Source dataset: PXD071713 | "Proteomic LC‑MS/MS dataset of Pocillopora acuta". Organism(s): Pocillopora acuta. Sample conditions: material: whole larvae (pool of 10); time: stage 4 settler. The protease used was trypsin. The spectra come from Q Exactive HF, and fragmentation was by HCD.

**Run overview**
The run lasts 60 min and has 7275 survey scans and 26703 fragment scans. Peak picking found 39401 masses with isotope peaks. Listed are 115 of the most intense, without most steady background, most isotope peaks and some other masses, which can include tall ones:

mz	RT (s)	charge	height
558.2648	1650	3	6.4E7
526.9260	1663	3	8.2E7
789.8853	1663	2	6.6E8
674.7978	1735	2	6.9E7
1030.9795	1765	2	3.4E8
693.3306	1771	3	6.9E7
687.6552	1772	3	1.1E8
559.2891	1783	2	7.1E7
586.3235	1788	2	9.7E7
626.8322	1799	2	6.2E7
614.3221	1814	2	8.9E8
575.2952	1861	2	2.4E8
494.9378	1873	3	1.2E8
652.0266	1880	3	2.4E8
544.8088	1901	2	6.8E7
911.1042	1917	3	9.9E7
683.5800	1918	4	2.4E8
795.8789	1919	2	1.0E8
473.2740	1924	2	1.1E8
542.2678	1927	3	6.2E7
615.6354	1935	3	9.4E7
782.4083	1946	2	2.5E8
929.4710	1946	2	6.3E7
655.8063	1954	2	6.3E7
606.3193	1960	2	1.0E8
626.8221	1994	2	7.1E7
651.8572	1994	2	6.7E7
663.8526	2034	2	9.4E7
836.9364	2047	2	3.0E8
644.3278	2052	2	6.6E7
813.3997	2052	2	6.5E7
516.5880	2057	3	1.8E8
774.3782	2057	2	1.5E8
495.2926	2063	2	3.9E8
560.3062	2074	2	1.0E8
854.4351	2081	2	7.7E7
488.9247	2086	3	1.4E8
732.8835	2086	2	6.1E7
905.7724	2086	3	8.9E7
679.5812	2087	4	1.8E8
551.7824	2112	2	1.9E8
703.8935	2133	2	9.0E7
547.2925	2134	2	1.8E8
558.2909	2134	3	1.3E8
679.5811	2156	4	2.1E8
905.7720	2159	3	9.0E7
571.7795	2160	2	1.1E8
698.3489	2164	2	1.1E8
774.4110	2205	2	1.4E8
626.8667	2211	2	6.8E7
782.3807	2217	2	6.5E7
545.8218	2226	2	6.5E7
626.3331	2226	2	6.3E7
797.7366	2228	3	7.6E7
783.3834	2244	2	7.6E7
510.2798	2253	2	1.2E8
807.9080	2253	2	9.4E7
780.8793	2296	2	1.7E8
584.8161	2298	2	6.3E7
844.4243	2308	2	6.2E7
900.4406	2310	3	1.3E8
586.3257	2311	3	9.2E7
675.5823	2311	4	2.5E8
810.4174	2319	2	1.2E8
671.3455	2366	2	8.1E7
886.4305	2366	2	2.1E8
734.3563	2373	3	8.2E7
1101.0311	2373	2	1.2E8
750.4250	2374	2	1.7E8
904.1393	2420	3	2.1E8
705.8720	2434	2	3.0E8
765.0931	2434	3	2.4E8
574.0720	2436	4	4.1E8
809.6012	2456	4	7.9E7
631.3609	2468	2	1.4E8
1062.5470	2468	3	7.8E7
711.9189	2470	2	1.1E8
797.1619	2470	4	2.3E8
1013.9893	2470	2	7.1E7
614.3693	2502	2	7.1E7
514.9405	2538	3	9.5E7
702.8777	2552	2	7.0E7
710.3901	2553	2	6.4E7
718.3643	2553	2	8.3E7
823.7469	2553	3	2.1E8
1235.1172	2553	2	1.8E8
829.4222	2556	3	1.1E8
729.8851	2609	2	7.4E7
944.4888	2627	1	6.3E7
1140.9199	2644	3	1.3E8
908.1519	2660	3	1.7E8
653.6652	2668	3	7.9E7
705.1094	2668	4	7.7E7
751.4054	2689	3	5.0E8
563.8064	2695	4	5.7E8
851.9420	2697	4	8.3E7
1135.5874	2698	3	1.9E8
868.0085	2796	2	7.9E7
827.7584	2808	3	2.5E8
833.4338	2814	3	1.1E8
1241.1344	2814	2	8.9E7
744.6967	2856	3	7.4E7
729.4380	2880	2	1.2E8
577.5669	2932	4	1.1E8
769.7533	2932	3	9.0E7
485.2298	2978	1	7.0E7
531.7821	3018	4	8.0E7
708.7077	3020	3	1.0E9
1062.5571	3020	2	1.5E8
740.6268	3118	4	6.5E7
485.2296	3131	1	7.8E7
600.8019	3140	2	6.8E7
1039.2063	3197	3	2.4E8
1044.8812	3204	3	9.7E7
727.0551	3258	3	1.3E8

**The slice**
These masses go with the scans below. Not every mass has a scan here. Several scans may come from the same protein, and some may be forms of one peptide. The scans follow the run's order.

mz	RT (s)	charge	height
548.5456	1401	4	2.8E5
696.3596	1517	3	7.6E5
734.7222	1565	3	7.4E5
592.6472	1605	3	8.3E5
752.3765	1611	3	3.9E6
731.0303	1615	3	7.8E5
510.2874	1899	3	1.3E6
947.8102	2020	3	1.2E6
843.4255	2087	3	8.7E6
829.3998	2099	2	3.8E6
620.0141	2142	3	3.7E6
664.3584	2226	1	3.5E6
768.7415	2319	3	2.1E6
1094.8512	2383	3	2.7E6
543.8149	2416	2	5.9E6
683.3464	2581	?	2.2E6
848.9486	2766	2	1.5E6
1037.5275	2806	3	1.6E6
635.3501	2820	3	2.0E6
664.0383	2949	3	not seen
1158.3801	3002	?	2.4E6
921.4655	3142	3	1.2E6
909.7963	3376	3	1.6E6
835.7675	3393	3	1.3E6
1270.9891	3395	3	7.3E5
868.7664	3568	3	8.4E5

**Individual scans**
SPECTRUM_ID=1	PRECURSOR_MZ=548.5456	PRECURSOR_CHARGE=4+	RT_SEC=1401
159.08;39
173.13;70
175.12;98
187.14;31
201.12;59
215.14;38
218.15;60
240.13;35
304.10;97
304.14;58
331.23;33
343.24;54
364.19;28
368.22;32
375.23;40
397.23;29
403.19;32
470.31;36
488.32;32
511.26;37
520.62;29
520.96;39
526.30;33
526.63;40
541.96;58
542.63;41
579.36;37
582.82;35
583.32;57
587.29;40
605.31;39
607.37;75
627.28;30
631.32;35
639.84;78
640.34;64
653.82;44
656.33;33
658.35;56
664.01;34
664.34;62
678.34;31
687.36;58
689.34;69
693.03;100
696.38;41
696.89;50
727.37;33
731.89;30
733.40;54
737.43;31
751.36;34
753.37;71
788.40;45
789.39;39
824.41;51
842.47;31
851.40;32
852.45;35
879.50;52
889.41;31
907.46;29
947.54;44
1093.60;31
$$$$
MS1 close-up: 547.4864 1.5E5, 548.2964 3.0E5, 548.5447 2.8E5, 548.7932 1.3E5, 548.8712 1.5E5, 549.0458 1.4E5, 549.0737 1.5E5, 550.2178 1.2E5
Possible identities:
  QQLGTQAALNADVAAHEKPVK with an M+2 precursor (likely, 80%)
  QQLGTQAALN[+0.9840]ADVAAHEKPVK with an M+1 precursor (long shot, 5%)
  something unlisted (long shot, 15%)
Explained peaks, taking the likeliest candidate: 343.24: y3, 737.43: y6, 879.50: y8, 1093.60: y10, 582.82: y11^2+, 639.84: y12^2+, 696.38: y13^2+, 731.89: y14^2+, 656.33: b6, 727.37: b7, 631.32: y12-17^2+, 511.26: b5-17, 851.40: b17-17^2+, 583.32: y11^2+ isotope, 696.89: y13^2+ isotope

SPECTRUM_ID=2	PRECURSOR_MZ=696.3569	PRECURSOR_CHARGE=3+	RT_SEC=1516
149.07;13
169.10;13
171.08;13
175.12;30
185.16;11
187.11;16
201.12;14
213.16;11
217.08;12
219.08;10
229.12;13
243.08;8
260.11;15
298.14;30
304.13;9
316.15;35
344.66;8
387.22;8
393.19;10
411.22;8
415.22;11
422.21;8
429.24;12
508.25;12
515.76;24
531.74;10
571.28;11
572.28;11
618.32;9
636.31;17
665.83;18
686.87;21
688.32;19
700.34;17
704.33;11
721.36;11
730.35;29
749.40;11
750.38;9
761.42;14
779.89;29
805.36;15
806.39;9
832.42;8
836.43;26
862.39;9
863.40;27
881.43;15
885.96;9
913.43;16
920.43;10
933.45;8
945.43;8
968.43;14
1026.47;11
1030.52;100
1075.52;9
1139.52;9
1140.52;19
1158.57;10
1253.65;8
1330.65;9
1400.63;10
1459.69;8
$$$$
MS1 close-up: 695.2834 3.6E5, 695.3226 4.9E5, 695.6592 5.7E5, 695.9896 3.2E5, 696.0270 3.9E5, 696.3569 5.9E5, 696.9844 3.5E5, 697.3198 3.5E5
Possible identities:
  VSEVLVETAQPGDKEELSR with an M+1 precursor (near certain, 99%)
Explained peaks: 175.12: y1, 933.45: y8, 1030.52: y9, 515.76: y9^2+, 1158.57: y10, 1330.65: y12, 665.83: y12^2+, 1459.69: y13, 730.35: y13^2+, 779.89: y14^2+, 836.43: y15^2+, 885.96: y16^2+, 187.11: b2, 316.15: b3, 415.22: b4, 571.28: y10-17^2+, 721.36: y13-18^2+, 169.10: b2-18, 298.14: b3-18, 387.22: a4, 185.16: VL-28 internal, 201.12: LS internal, 213.16: VL internal, 217.08: SE internal, 229.12: EV internal, 429.24: SEVL internal

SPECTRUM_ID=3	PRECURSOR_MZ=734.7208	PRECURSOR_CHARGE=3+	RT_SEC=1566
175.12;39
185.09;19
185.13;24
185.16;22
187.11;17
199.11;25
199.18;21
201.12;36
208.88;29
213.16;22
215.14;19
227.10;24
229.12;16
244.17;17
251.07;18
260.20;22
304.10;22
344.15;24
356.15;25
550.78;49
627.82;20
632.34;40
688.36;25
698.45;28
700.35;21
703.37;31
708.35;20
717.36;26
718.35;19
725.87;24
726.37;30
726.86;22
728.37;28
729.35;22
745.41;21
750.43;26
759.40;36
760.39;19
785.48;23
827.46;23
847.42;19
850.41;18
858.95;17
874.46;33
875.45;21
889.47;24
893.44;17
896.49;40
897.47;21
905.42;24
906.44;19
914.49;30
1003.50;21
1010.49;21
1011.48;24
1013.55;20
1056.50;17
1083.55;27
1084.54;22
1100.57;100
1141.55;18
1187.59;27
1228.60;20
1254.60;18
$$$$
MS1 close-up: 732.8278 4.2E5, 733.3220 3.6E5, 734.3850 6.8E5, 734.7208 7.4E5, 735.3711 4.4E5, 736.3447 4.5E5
Possible identities:
  KLAAVNTESVSPEELTQQQK with an M+2 precursor (very likely, 90%)
Explained peaks: 632.34: y5, 745.41: y6, 874.46: y7, 1003.50: y8, 1100.57: y9, 550.78: y9^2+, 1187.59: y10, 827.46: b8, 914.49: b9, 1013.55: b10, 728.37: b14^2+, 850.41: y15-18^2+, 896.49: b9-18, 897.47: b9-17, 1083.55: b11-17, 356.15: PEE internal

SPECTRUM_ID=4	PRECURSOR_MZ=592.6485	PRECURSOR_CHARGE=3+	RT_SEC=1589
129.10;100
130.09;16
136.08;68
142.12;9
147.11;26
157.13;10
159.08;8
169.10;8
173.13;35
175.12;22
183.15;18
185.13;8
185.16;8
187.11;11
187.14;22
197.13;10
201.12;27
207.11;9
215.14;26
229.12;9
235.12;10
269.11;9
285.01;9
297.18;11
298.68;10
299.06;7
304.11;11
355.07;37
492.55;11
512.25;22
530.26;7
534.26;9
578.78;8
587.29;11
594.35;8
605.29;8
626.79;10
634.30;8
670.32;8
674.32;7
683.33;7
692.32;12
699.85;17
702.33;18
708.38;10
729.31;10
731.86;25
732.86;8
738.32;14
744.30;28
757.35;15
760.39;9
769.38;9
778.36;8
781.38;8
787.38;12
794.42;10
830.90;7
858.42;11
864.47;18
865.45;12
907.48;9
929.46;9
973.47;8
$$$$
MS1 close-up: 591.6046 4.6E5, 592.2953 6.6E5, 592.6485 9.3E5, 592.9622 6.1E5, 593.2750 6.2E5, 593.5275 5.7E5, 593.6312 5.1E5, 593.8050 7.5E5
Possible identities:
  SLKDEEPIGVDPAHLR (likely, 80%)
  something unlisted (long shot, 20%)
Explained peaks: 175.12: y1, 297.18: y5^2+, 708.38: y6, 864.47: y8, 201.12: b2, 702.33: b6, 781.38: b7-18, 173.13: a2

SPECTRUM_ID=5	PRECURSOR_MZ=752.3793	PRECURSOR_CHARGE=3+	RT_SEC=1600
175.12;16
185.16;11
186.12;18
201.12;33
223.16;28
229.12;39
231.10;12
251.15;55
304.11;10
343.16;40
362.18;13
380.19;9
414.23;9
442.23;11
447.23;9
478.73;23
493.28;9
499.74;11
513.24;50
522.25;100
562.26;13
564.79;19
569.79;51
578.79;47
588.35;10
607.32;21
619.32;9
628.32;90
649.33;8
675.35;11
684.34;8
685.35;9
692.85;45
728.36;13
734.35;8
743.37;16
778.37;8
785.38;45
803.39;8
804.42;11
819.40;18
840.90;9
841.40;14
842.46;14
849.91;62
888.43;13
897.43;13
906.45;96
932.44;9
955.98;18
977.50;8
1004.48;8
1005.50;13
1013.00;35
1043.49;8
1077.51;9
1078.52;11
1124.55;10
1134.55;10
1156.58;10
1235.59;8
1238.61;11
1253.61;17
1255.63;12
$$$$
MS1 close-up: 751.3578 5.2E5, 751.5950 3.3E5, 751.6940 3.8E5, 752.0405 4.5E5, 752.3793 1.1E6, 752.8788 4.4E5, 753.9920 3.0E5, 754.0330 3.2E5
Possible identities:
  VENVLENAEPSPDRDALQTR with an M+2 precursor (near certain, 99%)
Explained peaks: 175.12: y1, 588.35: y5, 1255.63: y11, 628.32: y11^2+, 692.85: y12^2+, 728.36: y13^2+, 785.38: y14^2+, 849.91: y15^2+, 906.45: y16^2+, 955.98: y17^2+, 1013.00: y18^2+, 1077.51: y19^2+, 229.12: b2, 343.16: b3, 442.23: b4, 1238.61: y11-17, 619.32: y11-18^2+, 684.34: y12-17^2+, 840.90: y15-18^2+, 841.40: y15-17^2+, 897.43: y16-18^2+, 1004.48: y18-17^2+, 201.12: a2, 414.23: a4

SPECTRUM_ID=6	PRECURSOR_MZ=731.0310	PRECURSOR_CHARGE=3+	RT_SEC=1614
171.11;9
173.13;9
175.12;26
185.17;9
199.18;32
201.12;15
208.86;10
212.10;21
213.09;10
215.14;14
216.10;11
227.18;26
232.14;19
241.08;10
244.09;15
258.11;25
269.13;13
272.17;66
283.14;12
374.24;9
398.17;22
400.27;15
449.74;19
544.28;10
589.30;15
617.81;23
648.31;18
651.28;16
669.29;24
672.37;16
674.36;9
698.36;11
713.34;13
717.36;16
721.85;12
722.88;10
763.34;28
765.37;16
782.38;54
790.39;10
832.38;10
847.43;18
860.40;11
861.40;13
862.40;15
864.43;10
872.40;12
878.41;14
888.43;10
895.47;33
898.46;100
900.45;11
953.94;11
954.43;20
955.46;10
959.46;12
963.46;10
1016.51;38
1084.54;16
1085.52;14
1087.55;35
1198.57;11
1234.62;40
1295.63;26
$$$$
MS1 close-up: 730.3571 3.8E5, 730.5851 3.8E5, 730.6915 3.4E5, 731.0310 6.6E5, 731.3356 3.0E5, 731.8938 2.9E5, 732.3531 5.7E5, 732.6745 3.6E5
Possible identities:
  NAHTSSALLPNGEPESEAIPR with an M+1 precursor (very likely, 90%)
Explained peaks: 175.12: y1, 272.17: y2, 672.37: y6, 898.46: y8, 449.74: y8^2+, 1084.54: y10, 1198.57: y11, 1295.63: y12, 648.31: y12^2+, 669.29: b7, 782.38: b8, 895.47: b9, 269.13: PNG internal, 398.17: PNGE internal

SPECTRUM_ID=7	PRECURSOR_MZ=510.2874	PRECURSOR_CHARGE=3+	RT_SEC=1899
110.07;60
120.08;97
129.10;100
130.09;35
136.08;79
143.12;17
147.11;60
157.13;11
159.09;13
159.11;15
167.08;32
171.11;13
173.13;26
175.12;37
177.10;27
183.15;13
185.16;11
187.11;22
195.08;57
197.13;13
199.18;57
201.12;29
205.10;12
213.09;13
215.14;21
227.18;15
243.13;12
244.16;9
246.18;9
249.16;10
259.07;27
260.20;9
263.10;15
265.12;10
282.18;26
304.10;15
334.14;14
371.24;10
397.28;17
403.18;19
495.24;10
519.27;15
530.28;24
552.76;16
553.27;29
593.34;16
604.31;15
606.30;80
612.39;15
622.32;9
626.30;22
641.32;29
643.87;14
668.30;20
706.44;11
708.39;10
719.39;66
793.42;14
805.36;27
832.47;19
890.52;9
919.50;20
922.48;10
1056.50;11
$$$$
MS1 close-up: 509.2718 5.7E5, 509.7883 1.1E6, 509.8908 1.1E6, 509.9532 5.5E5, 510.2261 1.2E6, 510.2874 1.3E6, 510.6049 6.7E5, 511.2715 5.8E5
Possible identities:
  IIEIHEEYAALVK with an M+1 precursor (likely, 75%)
  something unlisted (long shot, 25%)
Explained peaks: 147.11: y1, 246.18: y2, 922.48: y8, 530.28: y9^2+, 227.18: b2, 129.10: y1-18, 130.09: y1-17, 199.18: a2, 110.07: immonium H, 136.08: immonium Y

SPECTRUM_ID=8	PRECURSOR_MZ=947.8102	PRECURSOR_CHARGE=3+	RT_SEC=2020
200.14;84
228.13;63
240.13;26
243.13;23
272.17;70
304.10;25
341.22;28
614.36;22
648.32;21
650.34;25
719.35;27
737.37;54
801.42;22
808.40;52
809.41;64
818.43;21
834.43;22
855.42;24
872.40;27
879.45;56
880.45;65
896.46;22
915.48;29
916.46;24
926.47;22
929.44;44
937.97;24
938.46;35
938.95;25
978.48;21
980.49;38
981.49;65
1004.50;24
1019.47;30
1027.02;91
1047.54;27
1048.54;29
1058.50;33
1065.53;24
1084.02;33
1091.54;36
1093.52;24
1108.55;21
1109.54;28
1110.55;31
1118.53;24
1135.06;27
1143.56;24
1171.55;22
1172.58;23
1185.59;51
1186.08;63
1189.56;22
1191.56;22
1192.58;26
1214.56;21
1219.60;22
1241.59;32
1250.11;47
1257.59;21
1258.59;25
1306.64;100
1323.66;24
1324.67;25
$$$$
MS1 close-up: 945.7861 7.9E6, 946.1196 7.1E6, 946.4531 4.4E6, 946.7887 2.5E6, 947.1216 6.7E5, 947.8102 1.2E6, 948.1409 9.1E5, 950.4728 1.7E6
Possible identities:
  NILETSEPGPDRDALEDKLNDLTQR with an M+2 precursor (very likely, 90%)
Explained peaks: 978.48: y17^2+, 1027.02: y18^2+, 1091.54: y19^2+, 1135.06: y20^2+, 1185.59: y21^2+, 1250.11: y22^2+, 1306.64: y23^2+, 228.13: b2, 341.22: b3, 1241.59: y22-17^2+, 200.14: a2

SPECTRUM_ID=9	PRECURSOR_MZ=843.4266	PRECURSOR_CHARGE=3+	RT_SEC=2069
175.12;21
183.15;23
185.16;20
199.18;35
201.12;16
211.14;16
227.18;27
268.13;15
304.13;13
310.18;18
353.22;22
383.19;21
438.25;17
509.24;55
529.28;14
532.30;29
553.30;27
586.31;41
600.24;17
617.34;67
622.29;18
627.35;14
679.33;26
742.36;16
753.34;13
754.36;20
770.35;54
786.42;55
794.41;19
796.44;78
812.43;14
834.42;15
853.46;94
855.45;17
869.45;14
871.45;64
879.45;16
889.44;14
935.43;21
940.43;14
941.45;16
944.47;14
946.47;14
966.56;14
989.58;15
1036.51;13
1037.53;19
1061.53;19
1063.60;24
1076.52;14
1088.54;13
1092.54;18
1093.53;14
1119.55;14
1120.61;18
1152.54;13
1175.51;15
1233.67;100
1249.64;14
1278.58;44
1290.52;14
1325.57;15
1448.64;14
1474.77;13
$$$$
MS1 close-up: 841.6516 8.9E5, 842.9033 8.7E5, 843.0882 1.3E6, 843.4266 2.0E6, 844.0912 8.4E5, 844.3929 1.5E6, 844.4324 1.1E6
Possible identities:
  LVQNGQGVVDALEDAPEREVMEK with an M+2 precursor (toss-up, 55%)
  something unlisted (toss-up, 45%)
Explained peaks: 1088.54: y9, 1036.51: y19^2+, 1093.53: y20^2+, 796.44: b8, 946.47: b18^2+, 185.16: a2

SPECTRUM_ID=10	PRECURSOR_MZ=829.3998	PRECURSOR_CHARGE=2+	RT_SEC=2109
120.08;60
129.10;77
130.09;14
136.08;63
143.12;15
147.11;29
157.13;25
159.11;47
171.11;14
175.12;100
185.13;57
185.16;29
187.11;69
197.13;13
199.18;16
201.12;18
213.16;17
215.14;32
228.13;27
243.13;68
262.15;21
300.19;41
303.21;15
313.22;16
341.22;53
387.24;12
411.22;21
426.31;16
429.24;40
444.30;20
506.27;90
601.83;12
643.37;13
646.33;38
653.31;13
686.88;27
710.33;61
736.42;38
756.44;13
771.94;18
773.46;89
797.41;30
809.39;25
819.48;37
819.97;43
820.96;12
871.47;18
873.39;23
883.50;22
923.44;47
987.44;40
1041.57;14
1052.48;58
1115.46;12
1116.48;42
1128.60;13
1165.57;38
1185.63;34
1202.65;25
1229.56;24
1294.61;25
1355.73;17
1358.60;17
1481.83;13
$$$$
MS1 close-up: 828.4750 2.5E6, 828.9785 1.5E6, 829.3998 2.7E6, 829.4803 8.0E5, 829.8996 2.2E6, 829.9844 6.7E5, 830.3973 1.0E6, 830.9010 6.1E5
Possible identities:
  SVIELENYGM[+15.9949]PFSR (near certain, 99%)
Explained peaks: 175.12: y1, 262.15: y2, 506.27: y4, 653.31: y5, 710.33: y6, 873.39: y7, 987.44: y8, 1116.48: y9, 1229.56: y10, 1358.60: y11, 187.11: b2, 300.19: b3, 429.24: b4, 646.33: y6-64, 809.39: y7-64, 923.44: y8-64, 1052.48: y9-64, 1165.57: y10-64, 1294.61: y11-64, 411.22: b4-18, 159.11: a2, 120.08: immonium F, 136.08: immonium Y

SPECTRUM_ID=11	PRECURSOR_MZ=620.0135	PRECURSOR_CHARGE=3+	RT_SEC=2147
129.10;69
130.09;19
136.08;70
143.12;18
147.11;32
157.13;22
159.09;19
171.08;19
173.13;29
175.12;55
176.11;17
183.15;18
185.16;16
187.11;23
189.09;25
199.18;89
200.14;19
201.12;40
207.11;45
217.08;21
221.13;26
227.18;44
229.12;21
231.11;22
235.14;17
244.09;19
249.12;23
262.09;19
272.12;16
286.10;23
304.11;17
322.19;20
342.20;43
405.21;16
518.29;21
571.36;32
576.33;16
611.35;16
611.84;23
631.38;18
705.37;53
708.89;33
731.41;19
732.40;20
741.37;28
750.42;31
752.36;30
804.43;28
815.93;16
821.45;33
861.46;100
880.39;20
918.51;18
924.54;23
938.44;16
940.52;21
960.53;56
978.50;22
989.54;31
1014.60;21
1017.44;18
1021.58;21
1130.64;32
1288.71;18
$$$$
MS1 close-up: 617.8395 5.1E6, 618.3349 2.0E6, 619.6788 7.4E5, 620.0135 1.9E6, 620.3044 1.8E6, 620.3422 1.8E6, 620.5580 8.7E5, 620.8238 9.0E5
Possible identities:
  ILDVGAGTGLVGVELC[+57.0215]KR with an M+1 precursor (very likely, 90%)
Explained peaks: 175.12: y1, 576.33: y4, 705.37: y5, 804.43: y6, 861.46: y7, 960.53: y8, 1130.64: y10, 1288.71: y12, 708.89: y14^2+, 815.93: y16^2+, 227.18: b2, 342.20: b3, 199.18: a2, 272.12: DVG internal

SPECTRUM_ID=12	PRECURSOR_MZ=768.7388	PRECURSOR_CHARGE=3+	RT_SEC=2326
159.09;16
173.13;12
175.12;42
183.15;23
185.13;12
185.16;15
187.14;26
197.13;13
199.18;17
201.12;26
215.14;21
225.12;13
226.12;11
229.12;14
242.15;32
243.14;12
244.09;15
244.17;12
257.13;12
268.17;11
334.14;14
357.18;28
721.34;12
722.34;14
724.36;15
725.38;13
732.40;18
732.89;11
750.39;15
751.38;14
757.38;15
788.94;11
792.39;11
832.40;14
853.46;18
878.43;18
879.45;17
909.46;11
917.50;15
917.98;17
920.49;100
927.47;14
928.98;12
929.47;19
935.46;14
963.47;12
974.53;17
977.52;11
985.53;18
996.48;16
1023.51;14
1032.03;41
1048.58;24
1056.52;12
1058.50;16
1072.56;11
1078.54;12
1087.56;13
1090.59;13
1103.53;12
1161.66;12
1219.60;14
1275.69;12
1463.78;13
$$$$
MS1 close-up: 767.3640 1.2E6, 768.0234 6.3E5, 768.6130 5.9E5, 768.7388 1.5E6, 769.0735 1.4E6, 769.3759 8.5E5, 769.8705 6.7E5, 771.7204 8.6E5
Possible identities:
  LQDLEELSTNLKPVSAIYDR (near certain, 99%)
Explained peaks: 175.12: y1, 724.36: y6, 920.49: y8, 1048.58: y9, 1161.66: y10, 1275.69: y11, 1463.78: y13, 732.40: y13^2+, 788.94: y14^2+, 853.46: y15^2+, 917.98: y16^2+, 974.53: y17^2+, 1032.03: y18^2+, 242.15: b2, 357.18: b3, 909.46: y16-17^2+, 1087.56: y19-17^2+, 225.12: b2-17, 732.89: b13-17^2+, 917.50: b17-18^2+, 173.13: LS-28 internal, 185.13: AI internal, 197.13: PV internal, 201.12: LS internal, 215.14: LE-28 internal, 243.14: LE internal, 244.09: QD internal

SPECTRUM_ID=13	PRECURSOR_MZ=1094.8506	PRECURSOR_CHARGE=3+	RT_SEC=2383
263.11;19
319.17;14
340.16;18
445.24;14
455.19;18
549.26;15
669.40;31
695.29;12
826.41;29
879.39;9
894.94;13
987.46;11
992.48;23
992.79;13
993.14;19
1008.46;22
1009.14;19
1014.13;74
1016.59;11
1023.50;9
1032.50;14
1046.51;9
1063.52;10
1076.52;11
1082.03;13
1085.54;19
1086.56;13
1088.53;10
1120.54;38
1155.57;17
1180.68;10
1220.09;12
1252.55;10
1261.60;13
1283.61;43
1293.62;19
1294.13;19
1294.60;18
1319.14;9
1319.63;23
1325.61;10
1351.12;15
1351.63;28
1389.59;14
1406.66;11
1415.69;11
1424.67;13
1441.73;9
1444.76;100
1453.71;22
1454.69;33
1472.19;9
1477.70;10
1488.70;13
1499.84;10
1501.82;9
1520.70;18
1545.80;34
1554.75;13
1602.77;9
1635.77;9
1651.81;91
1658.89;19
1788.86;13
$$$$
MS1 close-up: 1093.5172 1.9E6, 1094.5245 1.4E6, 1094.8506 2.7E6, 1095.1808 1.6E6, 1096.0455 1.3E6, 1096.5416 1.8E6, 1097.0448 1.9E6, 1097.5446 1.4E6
Possible identities:
  AGLPNQDM[+15.9949]EFVQFHPTGIYGAGC[+57.0215]LITEGSR with an M+1 precursor (near certain, 98%)
Explained peaks: 319.17: y3, 549.26: y5, 992.48: y9, 1063.52: y10, 1120.54: y11, 1283.61: y12, 1453.71: y14, 1554.75: y15, 1651.81: y16, 826.41: y16^2+, 1788.86: y17, 894.94: y17^2+, 1032.50: y19^2+, 1082.03: y20^2+, 1155.57: y21^2+, 1220.09: y22^2+, 1293.62: y23^2+, 1351.12: y24^2+, 1472.19: y26^2+, 1520.70: y27^2+, 1014.13: y27^3+, 1023.50: y19-18^2+, 1261.60: y23-64^2+, 1488.70: y27-64^2+, 340.16: PNQ internal, 455.19: PNQD internal, 1351.63: y24^2+ isotope

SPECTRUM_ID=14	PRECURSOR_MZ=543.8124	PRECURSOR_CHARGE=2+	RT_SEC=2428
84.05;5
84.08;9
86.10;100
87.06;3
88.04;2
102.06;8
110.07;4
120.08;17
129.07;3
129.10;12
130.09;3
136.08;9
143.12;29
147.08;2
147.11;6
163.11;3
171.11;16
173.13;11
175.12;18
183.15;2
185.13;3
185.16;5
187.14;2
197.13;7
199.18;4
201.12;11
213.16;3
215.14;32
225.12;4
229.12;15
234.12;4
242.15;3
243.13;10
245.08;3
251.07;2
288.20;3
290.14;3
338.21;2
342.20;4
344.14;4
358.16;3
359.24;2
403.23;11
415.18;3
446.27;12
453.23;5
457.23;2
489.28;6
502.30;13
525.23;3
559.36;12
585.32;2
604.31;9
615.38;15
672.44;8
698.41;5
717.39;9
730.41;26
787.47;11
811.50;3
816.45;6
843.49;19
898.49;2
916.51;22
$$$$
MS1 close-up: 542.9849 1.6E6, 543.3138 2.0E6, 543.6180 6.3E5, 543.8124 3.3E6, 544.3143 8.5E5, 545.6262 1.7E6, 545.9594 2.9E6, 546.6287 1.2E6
Possible identities:
  AVEDLLSALR (near certain, 99%)
Explained peaks: 175.12: y1, 288.20: y2, 359.24: y3, 446.27: y4, 559.36: y5, 672.44: y6, 787.47: y7, 916.51: y8, 171.11: b2, 415.18: b4, 898.49: y8-18, 143.12: a2, 173.13: LS-28 internal, 185.13: AL internal, 201.12: LS internal, 229.12: VE internal, 245.08: ED internal, 342.20: DLL internal, 344.14: VED internal, 358.16: EDL internal, 457.23: VEDL internal, 84.05: immonium E-18, 86.10: immonium L/I, 88.04: immonium D, 102.06: immonium E
Likely interfering peptide: LKDLDLIVLDNSLR [z=3] - 489.28: y4, 585.32: b5, 604.31: y5, 698.41: b6, 717.39: y6, 816.45: y7

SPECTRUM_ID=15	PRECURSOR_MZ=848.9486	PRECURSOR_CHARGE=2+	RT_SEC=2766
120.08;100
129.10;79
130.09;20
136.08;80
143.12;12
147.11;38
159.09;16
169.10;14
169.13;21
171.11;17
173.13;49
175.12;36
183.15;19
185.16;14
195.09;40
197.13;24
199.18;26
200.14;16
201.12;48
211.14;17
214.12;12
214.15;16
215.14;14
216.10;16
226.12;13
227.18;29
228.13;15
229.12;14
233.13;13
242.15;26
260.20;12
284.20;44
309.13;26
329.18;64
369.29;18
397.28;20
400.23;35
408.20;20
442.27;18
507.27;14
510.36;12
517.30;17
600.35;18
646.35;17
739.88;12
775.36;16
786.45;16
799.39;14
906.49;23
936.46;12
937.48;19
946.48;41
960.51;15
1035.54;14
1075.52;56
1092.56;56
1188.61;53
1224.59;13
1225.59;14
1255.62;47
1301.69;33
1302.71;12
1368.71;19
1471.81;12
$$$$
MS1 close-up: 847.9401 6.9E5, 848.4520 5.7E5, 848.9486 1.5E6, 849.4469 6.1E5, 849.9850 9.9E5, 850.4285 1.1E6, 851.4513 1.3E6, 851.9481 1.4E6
Possible identities:
  SLQLYGEFLEQIEK (very likely, 90%)
Explained peaks: 147.11: y1, 517.30: y4, 646.35: y5, 906.49: y7, 1035.54: y8, 1092.56: y9, 1255.62: y10, 1368.71: y11, 201.12: b2, 329.18: b3, 442.27: b4, 129.10: y1-18, 130.09: y1-17, 739.88: y12-18^2+, 173.13: a2, 214.15: LQ-28 internal, 242.15: LQ internal, 120.08: immonium F, 136.08: immonium Y
Likely interfering peptide: LLGLLLEC[+57.0215]SVSLPQR [z=2] - 175.12: y1, 227.18: b2, 284.20: b3, 397.28: b4, 400.23: y3, 510.36: b5, 600.35: y5, 786.45: y7, 946.48: y8, 1075.52: y9, 1188.61: y10, 1301.69: y11

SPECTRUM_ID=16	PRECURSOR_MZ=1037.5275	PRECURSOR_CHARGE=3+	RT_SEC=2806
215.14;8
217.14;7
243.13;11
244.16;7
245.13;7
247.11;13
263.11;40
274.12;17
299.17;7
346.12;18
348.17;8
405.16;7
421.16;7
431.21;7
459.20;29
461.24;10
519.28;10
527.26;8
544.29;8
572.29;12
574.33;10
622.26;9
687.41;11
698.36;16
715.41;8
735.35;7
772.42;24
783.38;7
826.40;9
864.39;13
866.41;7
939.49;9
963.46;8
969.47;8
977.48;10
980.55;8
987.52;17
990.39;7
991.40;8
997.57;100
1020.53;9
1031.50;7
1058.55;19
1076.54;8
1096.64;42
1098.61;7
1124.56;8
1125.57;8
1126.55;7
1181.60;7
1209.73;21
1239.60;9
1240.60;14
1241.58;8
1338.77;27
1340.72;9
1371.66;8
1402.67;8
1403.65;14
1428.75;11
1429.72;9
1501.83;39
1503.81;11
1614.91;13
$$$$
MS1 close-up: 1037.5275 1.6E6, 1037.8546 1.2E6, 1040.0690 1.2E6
Possible identities:
  YHGLVQPVQ[+0.9840]DTLETVGAELASQGPVSADVK with an M+1 precursor (likely, 80%)
  YHGLVQPVQDTLETVGAELASQGPVSADVK with an M+2 precursor (long shot, 10%)
Explained peaks, taking the likeliest candidate: 519.28: y5, 715.41: y7, 772.42: y8, 987.52: y10, 1058.55: y11, 1428.75: y15, 698.36: b6, 1239.60: b11, 783.38: b14-17^2+, 1031.50: precursor-17^3+, 1240.60: b11 isotope

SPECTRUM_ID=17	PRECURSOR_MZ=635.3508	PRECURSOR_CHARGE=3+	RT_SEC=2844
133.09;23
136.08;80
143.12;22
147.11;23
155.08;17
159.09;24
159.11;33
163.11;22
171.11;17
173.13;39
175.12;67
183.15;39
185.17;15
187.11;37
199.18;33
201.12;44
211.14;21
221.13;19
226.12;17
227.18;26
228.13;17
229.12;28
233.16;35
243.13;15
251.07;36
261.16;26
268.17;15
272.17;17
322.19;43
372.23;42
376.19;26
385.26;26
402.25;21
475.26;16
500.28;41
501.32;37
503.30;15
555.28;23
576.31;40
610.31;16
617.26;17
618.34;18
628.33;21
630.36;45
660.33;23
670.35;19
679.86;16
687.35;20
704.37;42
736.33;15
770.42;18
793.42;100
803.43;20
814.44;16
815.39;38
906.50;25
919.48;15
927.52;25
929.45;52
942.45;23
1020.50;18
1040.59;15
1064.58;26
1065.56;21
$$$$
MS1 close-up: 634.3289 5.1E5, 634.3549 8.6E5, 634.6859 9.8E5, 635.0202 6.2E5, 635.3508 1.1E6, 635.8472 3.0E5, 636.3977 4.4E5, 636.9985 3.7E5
Possible identities:
  SVAQLEPISAIYEVVQR with an M+2 precursor (near certain, 99%)
Explained peaks: 175.12: y1, 402.25: y3, 501.32: y4, 630.36: y5, 793.42: y6, 906.50: y7, 1064.58: y9, 187.11: b2, 628.33: b6, 814.44: y14-17^2+, 610.31: b6-18, 159.11: a2, 136.08: immonium Y

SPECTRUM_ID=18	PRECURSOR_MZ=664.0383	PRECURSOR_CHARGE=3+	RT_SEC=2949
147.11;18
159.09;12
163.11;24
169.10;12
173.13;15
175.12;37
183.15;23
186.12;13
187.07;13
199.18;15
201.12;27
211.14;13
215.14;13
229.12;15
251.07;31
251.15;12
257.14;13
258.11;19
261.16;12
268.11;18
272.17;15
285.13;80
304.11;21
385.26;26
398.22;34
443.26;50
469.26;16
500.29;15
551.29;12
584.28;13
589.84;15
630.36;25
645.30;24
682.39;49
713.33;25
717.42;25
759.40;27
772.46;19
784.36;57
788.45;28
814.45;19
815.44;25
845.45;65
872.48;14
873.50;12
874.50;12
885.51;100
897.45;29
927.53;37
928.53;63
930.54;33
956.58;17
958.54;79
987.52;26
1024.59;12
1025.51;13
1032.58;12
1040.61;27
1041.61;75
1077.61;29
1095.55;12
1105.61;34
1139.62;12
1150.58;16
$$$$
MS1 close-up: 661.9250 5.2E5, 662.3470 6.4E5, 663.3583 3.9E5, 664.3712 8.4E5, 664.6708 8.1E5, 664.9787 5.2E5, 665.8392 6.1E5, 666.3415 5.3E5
Possible identities:
  LRPISDYLFPAAESLLGK (very likely, 90%)
Explained peaks: 147.11: y1, 717.42: y7, 788.45: y8, 885.51: y9, 443.26: y9^2+, 1032.58: y10, 682.39: b6, 845.45: b7, 958.54: b8, 1105.61: b9, 186.12: y2-18, 175.12: b3-18^2+, 930.54: a8

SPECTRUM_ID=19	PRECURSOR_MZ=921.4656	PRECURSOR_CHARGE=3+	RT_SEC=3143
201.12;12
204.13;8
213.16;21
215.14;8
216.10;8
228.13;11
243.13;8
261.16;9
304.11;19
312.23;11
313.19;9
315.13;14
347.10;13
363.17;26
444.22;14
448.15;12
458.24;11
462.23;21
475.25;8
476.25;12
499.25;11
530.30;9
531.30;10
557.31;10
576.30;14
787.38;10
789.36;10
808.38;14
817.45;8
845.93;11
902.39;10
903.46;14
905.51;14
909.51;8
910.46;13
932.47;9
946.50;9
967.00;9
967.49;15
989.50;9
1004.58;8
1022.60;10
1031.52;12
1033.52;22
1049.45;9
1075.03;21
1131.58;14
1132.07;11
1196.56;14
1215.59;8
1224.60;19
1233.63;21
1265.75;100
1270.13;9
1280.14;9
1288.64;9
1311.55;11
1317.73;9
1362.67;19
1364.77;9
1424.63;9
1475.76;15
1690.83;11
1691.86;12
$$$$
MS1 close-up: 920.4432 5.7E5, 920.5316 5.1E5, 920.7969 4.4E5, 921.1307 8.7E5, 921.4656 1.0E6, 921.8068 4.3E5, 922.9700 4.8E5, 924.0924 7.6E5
Possible identities:
  AIQGEISELESQLESLSEQLKDEGK with an M+2 precursor (near certain, 99%)
Explained peaks: 204.13: y2, 576.30: y5, 817.45: y7, 946.50: y8, 1033.52: y9, 1233.63: y11, 1362.67: y12, 1475.76: y13, 1690.83: y15, 845.93: y15^2+, 910.46: y16^2+, 967.00: y17^2+, 1031.52: y18^2+, 1075.03: y19^2+, 1131.58: y20^2+, 1224.60: y22^2+, 1288.64: y23^2+, 313.19: b3, 499.25: b5, 1215.59: y22-18^2+, 1280.14: y23-17^2+, 1270.13: b23-18^2+, 315.13: QGE internal

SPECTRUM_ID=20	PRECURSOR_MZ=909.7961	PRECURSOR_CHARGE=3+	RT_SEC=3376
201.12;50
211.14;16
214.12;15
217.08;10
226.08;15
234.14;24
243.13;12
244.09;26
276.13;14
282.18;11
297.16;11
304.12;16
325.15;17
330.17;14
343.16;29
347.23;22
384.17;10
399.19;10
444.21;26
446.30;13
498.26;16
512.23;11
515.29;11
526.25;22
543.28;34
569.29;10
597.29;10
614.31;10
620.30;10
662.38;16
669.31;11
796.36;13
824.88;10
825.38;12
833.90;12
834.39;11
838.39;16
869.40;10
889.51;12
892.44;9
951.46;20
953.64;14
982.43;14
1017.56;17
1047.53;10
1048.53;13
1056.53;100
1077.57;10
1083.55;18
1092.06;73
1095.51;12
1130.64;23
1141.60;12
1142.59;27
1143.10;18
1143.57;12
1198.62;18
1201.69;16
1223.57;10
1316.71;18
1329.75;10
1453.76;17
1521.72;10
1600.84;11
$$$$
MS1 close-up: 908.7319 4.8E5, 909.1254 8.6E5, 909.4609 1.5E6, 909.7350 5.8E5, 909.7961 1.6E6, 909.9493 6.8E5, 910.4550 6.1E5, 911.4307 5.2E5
Possible identities:
  SLENVAPLADDFHDALQNLSEVISK with an M+2 precursor (near certain, 99%)
Explained peaks: 234.14: y2, 347.23: y3, 446.30: y4, 662.38: y6, 889.51: y8, 1017.56: y9, 1130.64: y10, 1201.69: y11, 1316.71: y12, 1453.76: y13, 1600.84: y14, 951.46: y17^2+, 1056.53: y19^2+, 1092.06: y20^2+, 1141.60: y21^2+, 1198.62: y22^2+, 201.12: b2, 330.17: b3, 444.21: b4, 543.28: b5, 614.31: b6, 1047.53: y19-18^2+, 1083.55: y20-17^2+, 526.25: b5-17, 597.29: b6-17, 515.29: a5, 211.14: PL internal, 214.12: NV internal, 217.08: SE internal, 226.08: EN-18 internal, 243.13: LE internal, 244.09: EN internal, 282.18: APL internal, 325.15: ENV-18 internal, 343.16: ENV internal, 512.23: PLADD internal

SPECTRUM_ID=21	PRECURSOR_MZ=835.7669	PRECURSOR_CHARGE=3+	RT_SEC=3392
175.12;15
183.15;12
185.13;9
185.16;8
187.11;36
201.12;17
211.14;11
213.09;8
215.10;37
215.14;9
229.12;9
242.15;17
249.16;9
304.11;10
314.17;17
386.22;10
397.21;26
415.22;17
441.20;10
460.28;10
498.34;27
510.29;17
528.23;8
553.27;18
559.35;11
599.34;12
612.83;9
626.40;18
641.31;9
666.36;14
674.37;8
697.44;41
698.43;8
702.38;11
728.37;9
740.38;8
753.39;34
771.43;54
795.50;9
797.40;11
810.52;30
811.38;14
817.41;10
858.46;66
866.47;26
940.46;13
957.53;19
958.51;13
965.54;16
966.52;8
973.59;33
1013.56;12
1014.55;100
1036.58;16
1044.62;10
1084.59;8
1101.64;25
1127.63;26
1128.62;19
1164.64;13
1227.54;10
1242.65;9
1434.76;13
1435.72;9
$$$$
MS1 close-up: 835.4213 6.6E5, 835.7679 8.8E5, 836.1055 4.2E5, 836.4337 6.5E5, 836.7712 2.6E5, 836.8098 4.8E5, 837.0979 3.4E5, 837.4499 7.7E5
Possible identities:
  DVVTLAETELGSYLGVSPDVEIAK (near certain, 99%)
Explained peaks: 460.28: y4, 559.35: y5, 674.37: y6, 771.43: y7, 386.22: y7^2+, 858.46: y8, 957.53: y9, 1014.55: y10, 1127.63: y11, 1434.76: y14, 215.10: b2, 314.17: b3, 415.22: b4, 599.34: b6, 201.12: y2-17, 397.21: b4-18, 510.29: b5-18, 940.46: b9-18, 187.11: a2, 185.13: LA internal, 213.09: PD internal, 215.14: TL internal, 229.12: VE internal, 441.20: PDVE internal

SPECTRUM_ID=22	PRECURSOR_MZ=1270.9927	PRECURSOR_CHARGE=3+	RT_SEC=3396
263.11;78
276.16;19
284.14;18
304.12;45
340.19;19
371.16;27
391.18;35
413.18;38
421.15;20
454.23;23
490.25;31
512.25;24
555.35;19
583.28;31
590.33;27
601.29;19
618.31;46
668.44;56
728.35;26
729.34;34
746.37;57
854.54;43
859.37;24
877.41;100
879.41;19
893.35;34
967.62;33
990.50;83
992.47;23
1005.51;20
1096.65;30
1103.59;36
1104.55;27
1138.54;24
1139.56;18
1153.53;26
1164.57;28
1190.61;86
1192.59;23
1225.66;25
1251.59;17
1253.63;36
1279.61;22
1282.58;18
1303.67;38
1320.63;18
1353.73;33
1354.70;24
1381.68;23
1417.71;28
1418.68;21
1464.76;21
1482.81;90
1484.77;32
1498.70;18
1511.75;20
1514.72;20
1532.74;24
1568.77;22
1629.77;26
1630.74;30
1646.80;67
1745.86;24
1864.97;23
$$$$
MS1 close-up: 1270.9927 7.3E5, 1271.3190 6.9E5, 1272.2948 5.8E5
Possible identities:
  KIEALLSVLEEQEPELNEVNDNLSLLMQQVDEK with an M+1 precursor (near certain, 98%)
Explained peaks: 276.16: y2, 391.18: y3, 490.25: y4, 618.31: y5, 746.37: y6, 877.41: y7, 990.50: y8, 1103.59: y9, 1190.61: y10, 1303.67: y11, 1532.74: y13, 1646.80: y14, 1745.86: y15, 1164.57: y20^2+, 555.35: b5, 668.44: b6, 854.54: b8, 967.62: b9, 1096.65: b10, 1482.81: b13, 601.29: y5-17, 728.35: y6-18, 729.34: y6-17, 1514.72: y13-18, 1629.77: y14-17, 340.19: PEL internal, 454.23: PELN internal, 583.28: PELNE internal

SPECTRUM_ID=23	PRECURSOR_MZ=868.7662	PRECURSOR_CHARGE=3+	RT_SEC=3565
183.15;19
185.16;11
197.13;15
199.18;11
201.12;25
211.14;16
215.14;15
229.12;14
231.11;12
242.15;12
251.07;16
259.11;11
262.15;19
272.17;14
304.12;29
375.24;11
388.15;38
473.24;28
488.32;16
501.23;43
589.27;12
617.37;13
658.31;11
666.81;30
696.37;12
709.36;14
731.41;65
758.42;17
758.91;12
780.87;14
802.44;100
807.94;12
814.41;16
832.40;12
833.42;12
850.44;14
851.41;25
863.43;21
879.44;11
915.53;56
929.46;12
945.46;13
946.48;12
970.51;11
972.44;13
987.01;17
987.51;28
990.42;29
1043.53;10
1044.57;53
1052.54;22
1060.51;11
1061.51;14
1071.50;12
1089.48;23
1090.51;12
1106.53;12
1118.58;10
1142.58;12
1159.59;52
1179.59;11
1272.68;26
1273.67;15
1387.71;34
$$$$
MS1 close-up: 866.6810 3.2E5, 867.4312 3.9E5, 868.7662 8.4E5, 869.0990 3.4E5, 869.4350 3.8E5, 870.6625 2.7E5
Possible identities:
  [-17.0265]-QFEIMKDDVKDLDELANELISR (near certain, 99%)
Explained peaks: 262.15: y2, 375.24: y3, 488.32: y4, 617.37: y5, 731.41: y6, 802.44: y7, 915.53: y8, 1044.57: y9, 1159.59: y10, 1272.68: y11, 1387.71: y12, 758.42: y13^2+, 807.94: y14^2+, 987.01: y17^2+, 1052.54: y18^2+, 259.11: b2, 388.15: b3, 501.23: b4, 990.42: b8, 1089.48: b9, 666.81: b11^2+, 780.87: b13^2+, 1142.58: y10-17, 1043.53: y18-18^2+, 1071.50: b9-18, 658.31: b11-17^2+, 1106.53: b19-18^2+, 231.11: a2, 201.12: IS internal, 229.12: DL internal, 987.51: y17^2+ isotope

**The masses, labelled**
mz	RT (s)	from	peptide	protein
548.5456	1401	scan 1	QQLGTQAALNADVAAHEKPVK with an M+2 precursor (uncertain)	Dystonin (A0A3M6TLA7)
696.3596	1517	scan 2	VSEVLVETAQPGDKEELSR with an M+1 precursor	Dystonin (A0A3M6TLA7)
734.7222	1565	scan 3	KLAAVNTESVSPEELTQQQK with an M+2 precursor	Dystonin (A0A3M6TLA7)
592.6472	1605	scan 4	SLKDEEPIGVDPAHLR (uncertain)	Dystonin (A0A3M6TLA7), if the peptide is right
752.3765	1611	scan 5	VENVLENAEPSPDRDALQTR with an M+2 precursor	Dystonin (A0A3M6TLA7)
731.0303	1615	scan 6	NAHTSSALLPNGEPESEAIPR with an M+1 precursor	Dystonin (A0A3M6TLA7)
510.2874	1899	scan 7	IIEIHEEYAALVK with an M+1 precursor (uncertain)	Dystonin (A0A3M6TLA7), if the peptide is right
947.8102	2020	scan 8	NILETSEPGPDRDALEDKLNDLTQR with an M+2 precursor	Dystonin (A0A3M6TLA7)
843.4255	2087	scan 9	LVQNGQGVVDALEDAPEREVMEK with an M+2 precursor (uncertain)	Dystonin (A0A3M6TLA7), if the peptide is right
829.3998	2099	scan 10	SVIELENYGM[+15.9949]PFSR	Succinate dehydrogenase [ubiquinone] flavoprotein subunit, mitochondrial (A0AAU9XDG7)
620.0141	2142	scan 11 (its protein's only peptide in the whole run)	ILDVGAGTGLVGVELC[+57.0215]KR with an M+1 precursor	Methyltransferase type 11 domain-containing protein (A0A3M6V0F3) (rests on one peptide)
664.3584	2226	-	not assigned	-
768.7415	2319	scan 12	LQDLEELSTNLKPVSAIYDR	Dystonin (A0A3M6TLA7)
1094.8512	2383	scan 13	AGLPNQDM[+15.9949]EFVQFHPTGIYGAGC[+57.0215]LITEGSR with an M+1 precursor	Succinate dehydrogenase [ubiquinone] flavoprotein subunit, mitochondrial (A0AAU9XDG7)
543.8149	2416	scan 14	AVEDLLSALR	Dystonin (A0A3M6TLA7)
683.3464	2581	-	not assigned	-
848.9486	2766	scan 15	SLQLYGEFLEQIEK	Dystonin (A0A3M6TLA7)
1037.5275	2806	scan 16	YHGLVQPVQ[+0.9840]DTLETVGAELASQGPVSADVK with an M+1 precursor (uncertain)	Dystonin (A0A3M6TLA7)
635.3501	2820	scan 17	SVAQLEPISAIYEVVQR with an M+2 precursor	Dystonin (A0A3M6TLA7)
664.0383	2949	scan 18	LRPISDYLFPAAESLLGK	Dystonin (A0A3M6TLA7)
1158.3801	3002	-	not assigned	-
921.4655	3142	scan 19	AIQGEISELESQLESLSEQLKDEGK with an M+2 precursor	Dystonin (A0A3M6TLA7)
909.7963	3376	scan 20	SLENVAPLADDFHDALQNLSEVISK with an M+2 precursor	Dystonin (A0A3M6TLA7)
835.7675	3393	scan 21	DVVTLAETELGSYLGVSPDVEIAK	Dystonin (A0A3M6TLA7)
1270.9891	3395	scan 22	KIEALLSVLEEQEPELNEVNDNLSLLMQQVDEK with an M+1 precursor	Dystonin (A0A3M6TLA7)
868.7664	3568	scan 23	[-17.0265]-QFEIMKDDVKDLDELANELISR	Dystonin (A0A3M6TLA7)

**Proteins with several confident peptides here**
- Scans 1, 2, 3, 5, 6, 8, 12, 14, 15, 16, 17, 18, 19, 20, 21, 22 and 23: 17 peptides of Dystonin (pdam_00009389, A0A3M6TLA7, Pocillopora damicornis). These scans cover residues 3055-3073, 3095-3119, 3278-3298, 3465-3488, 4157-4174, 4983-4999, 5234-5258, 5514-5527, 6548-6589, 7519-7538, 8086-8118, 8332-8356, 8526-8535, 9162-9181, 9369-9398 and 10493-10513 of its 12268 residues. Scans 4, 7 and 9 may belong here too.
- Scans 10 and 13: 2 peptides of Succinate dehydrogenase [ubiquinone] flavoprotein subunit, mitochondrial (PMEA_00020687, A0AAU9XDG7, Pocillopora meandrina). These scans cover residues 575-588 and 709-738 of its 1938 residues.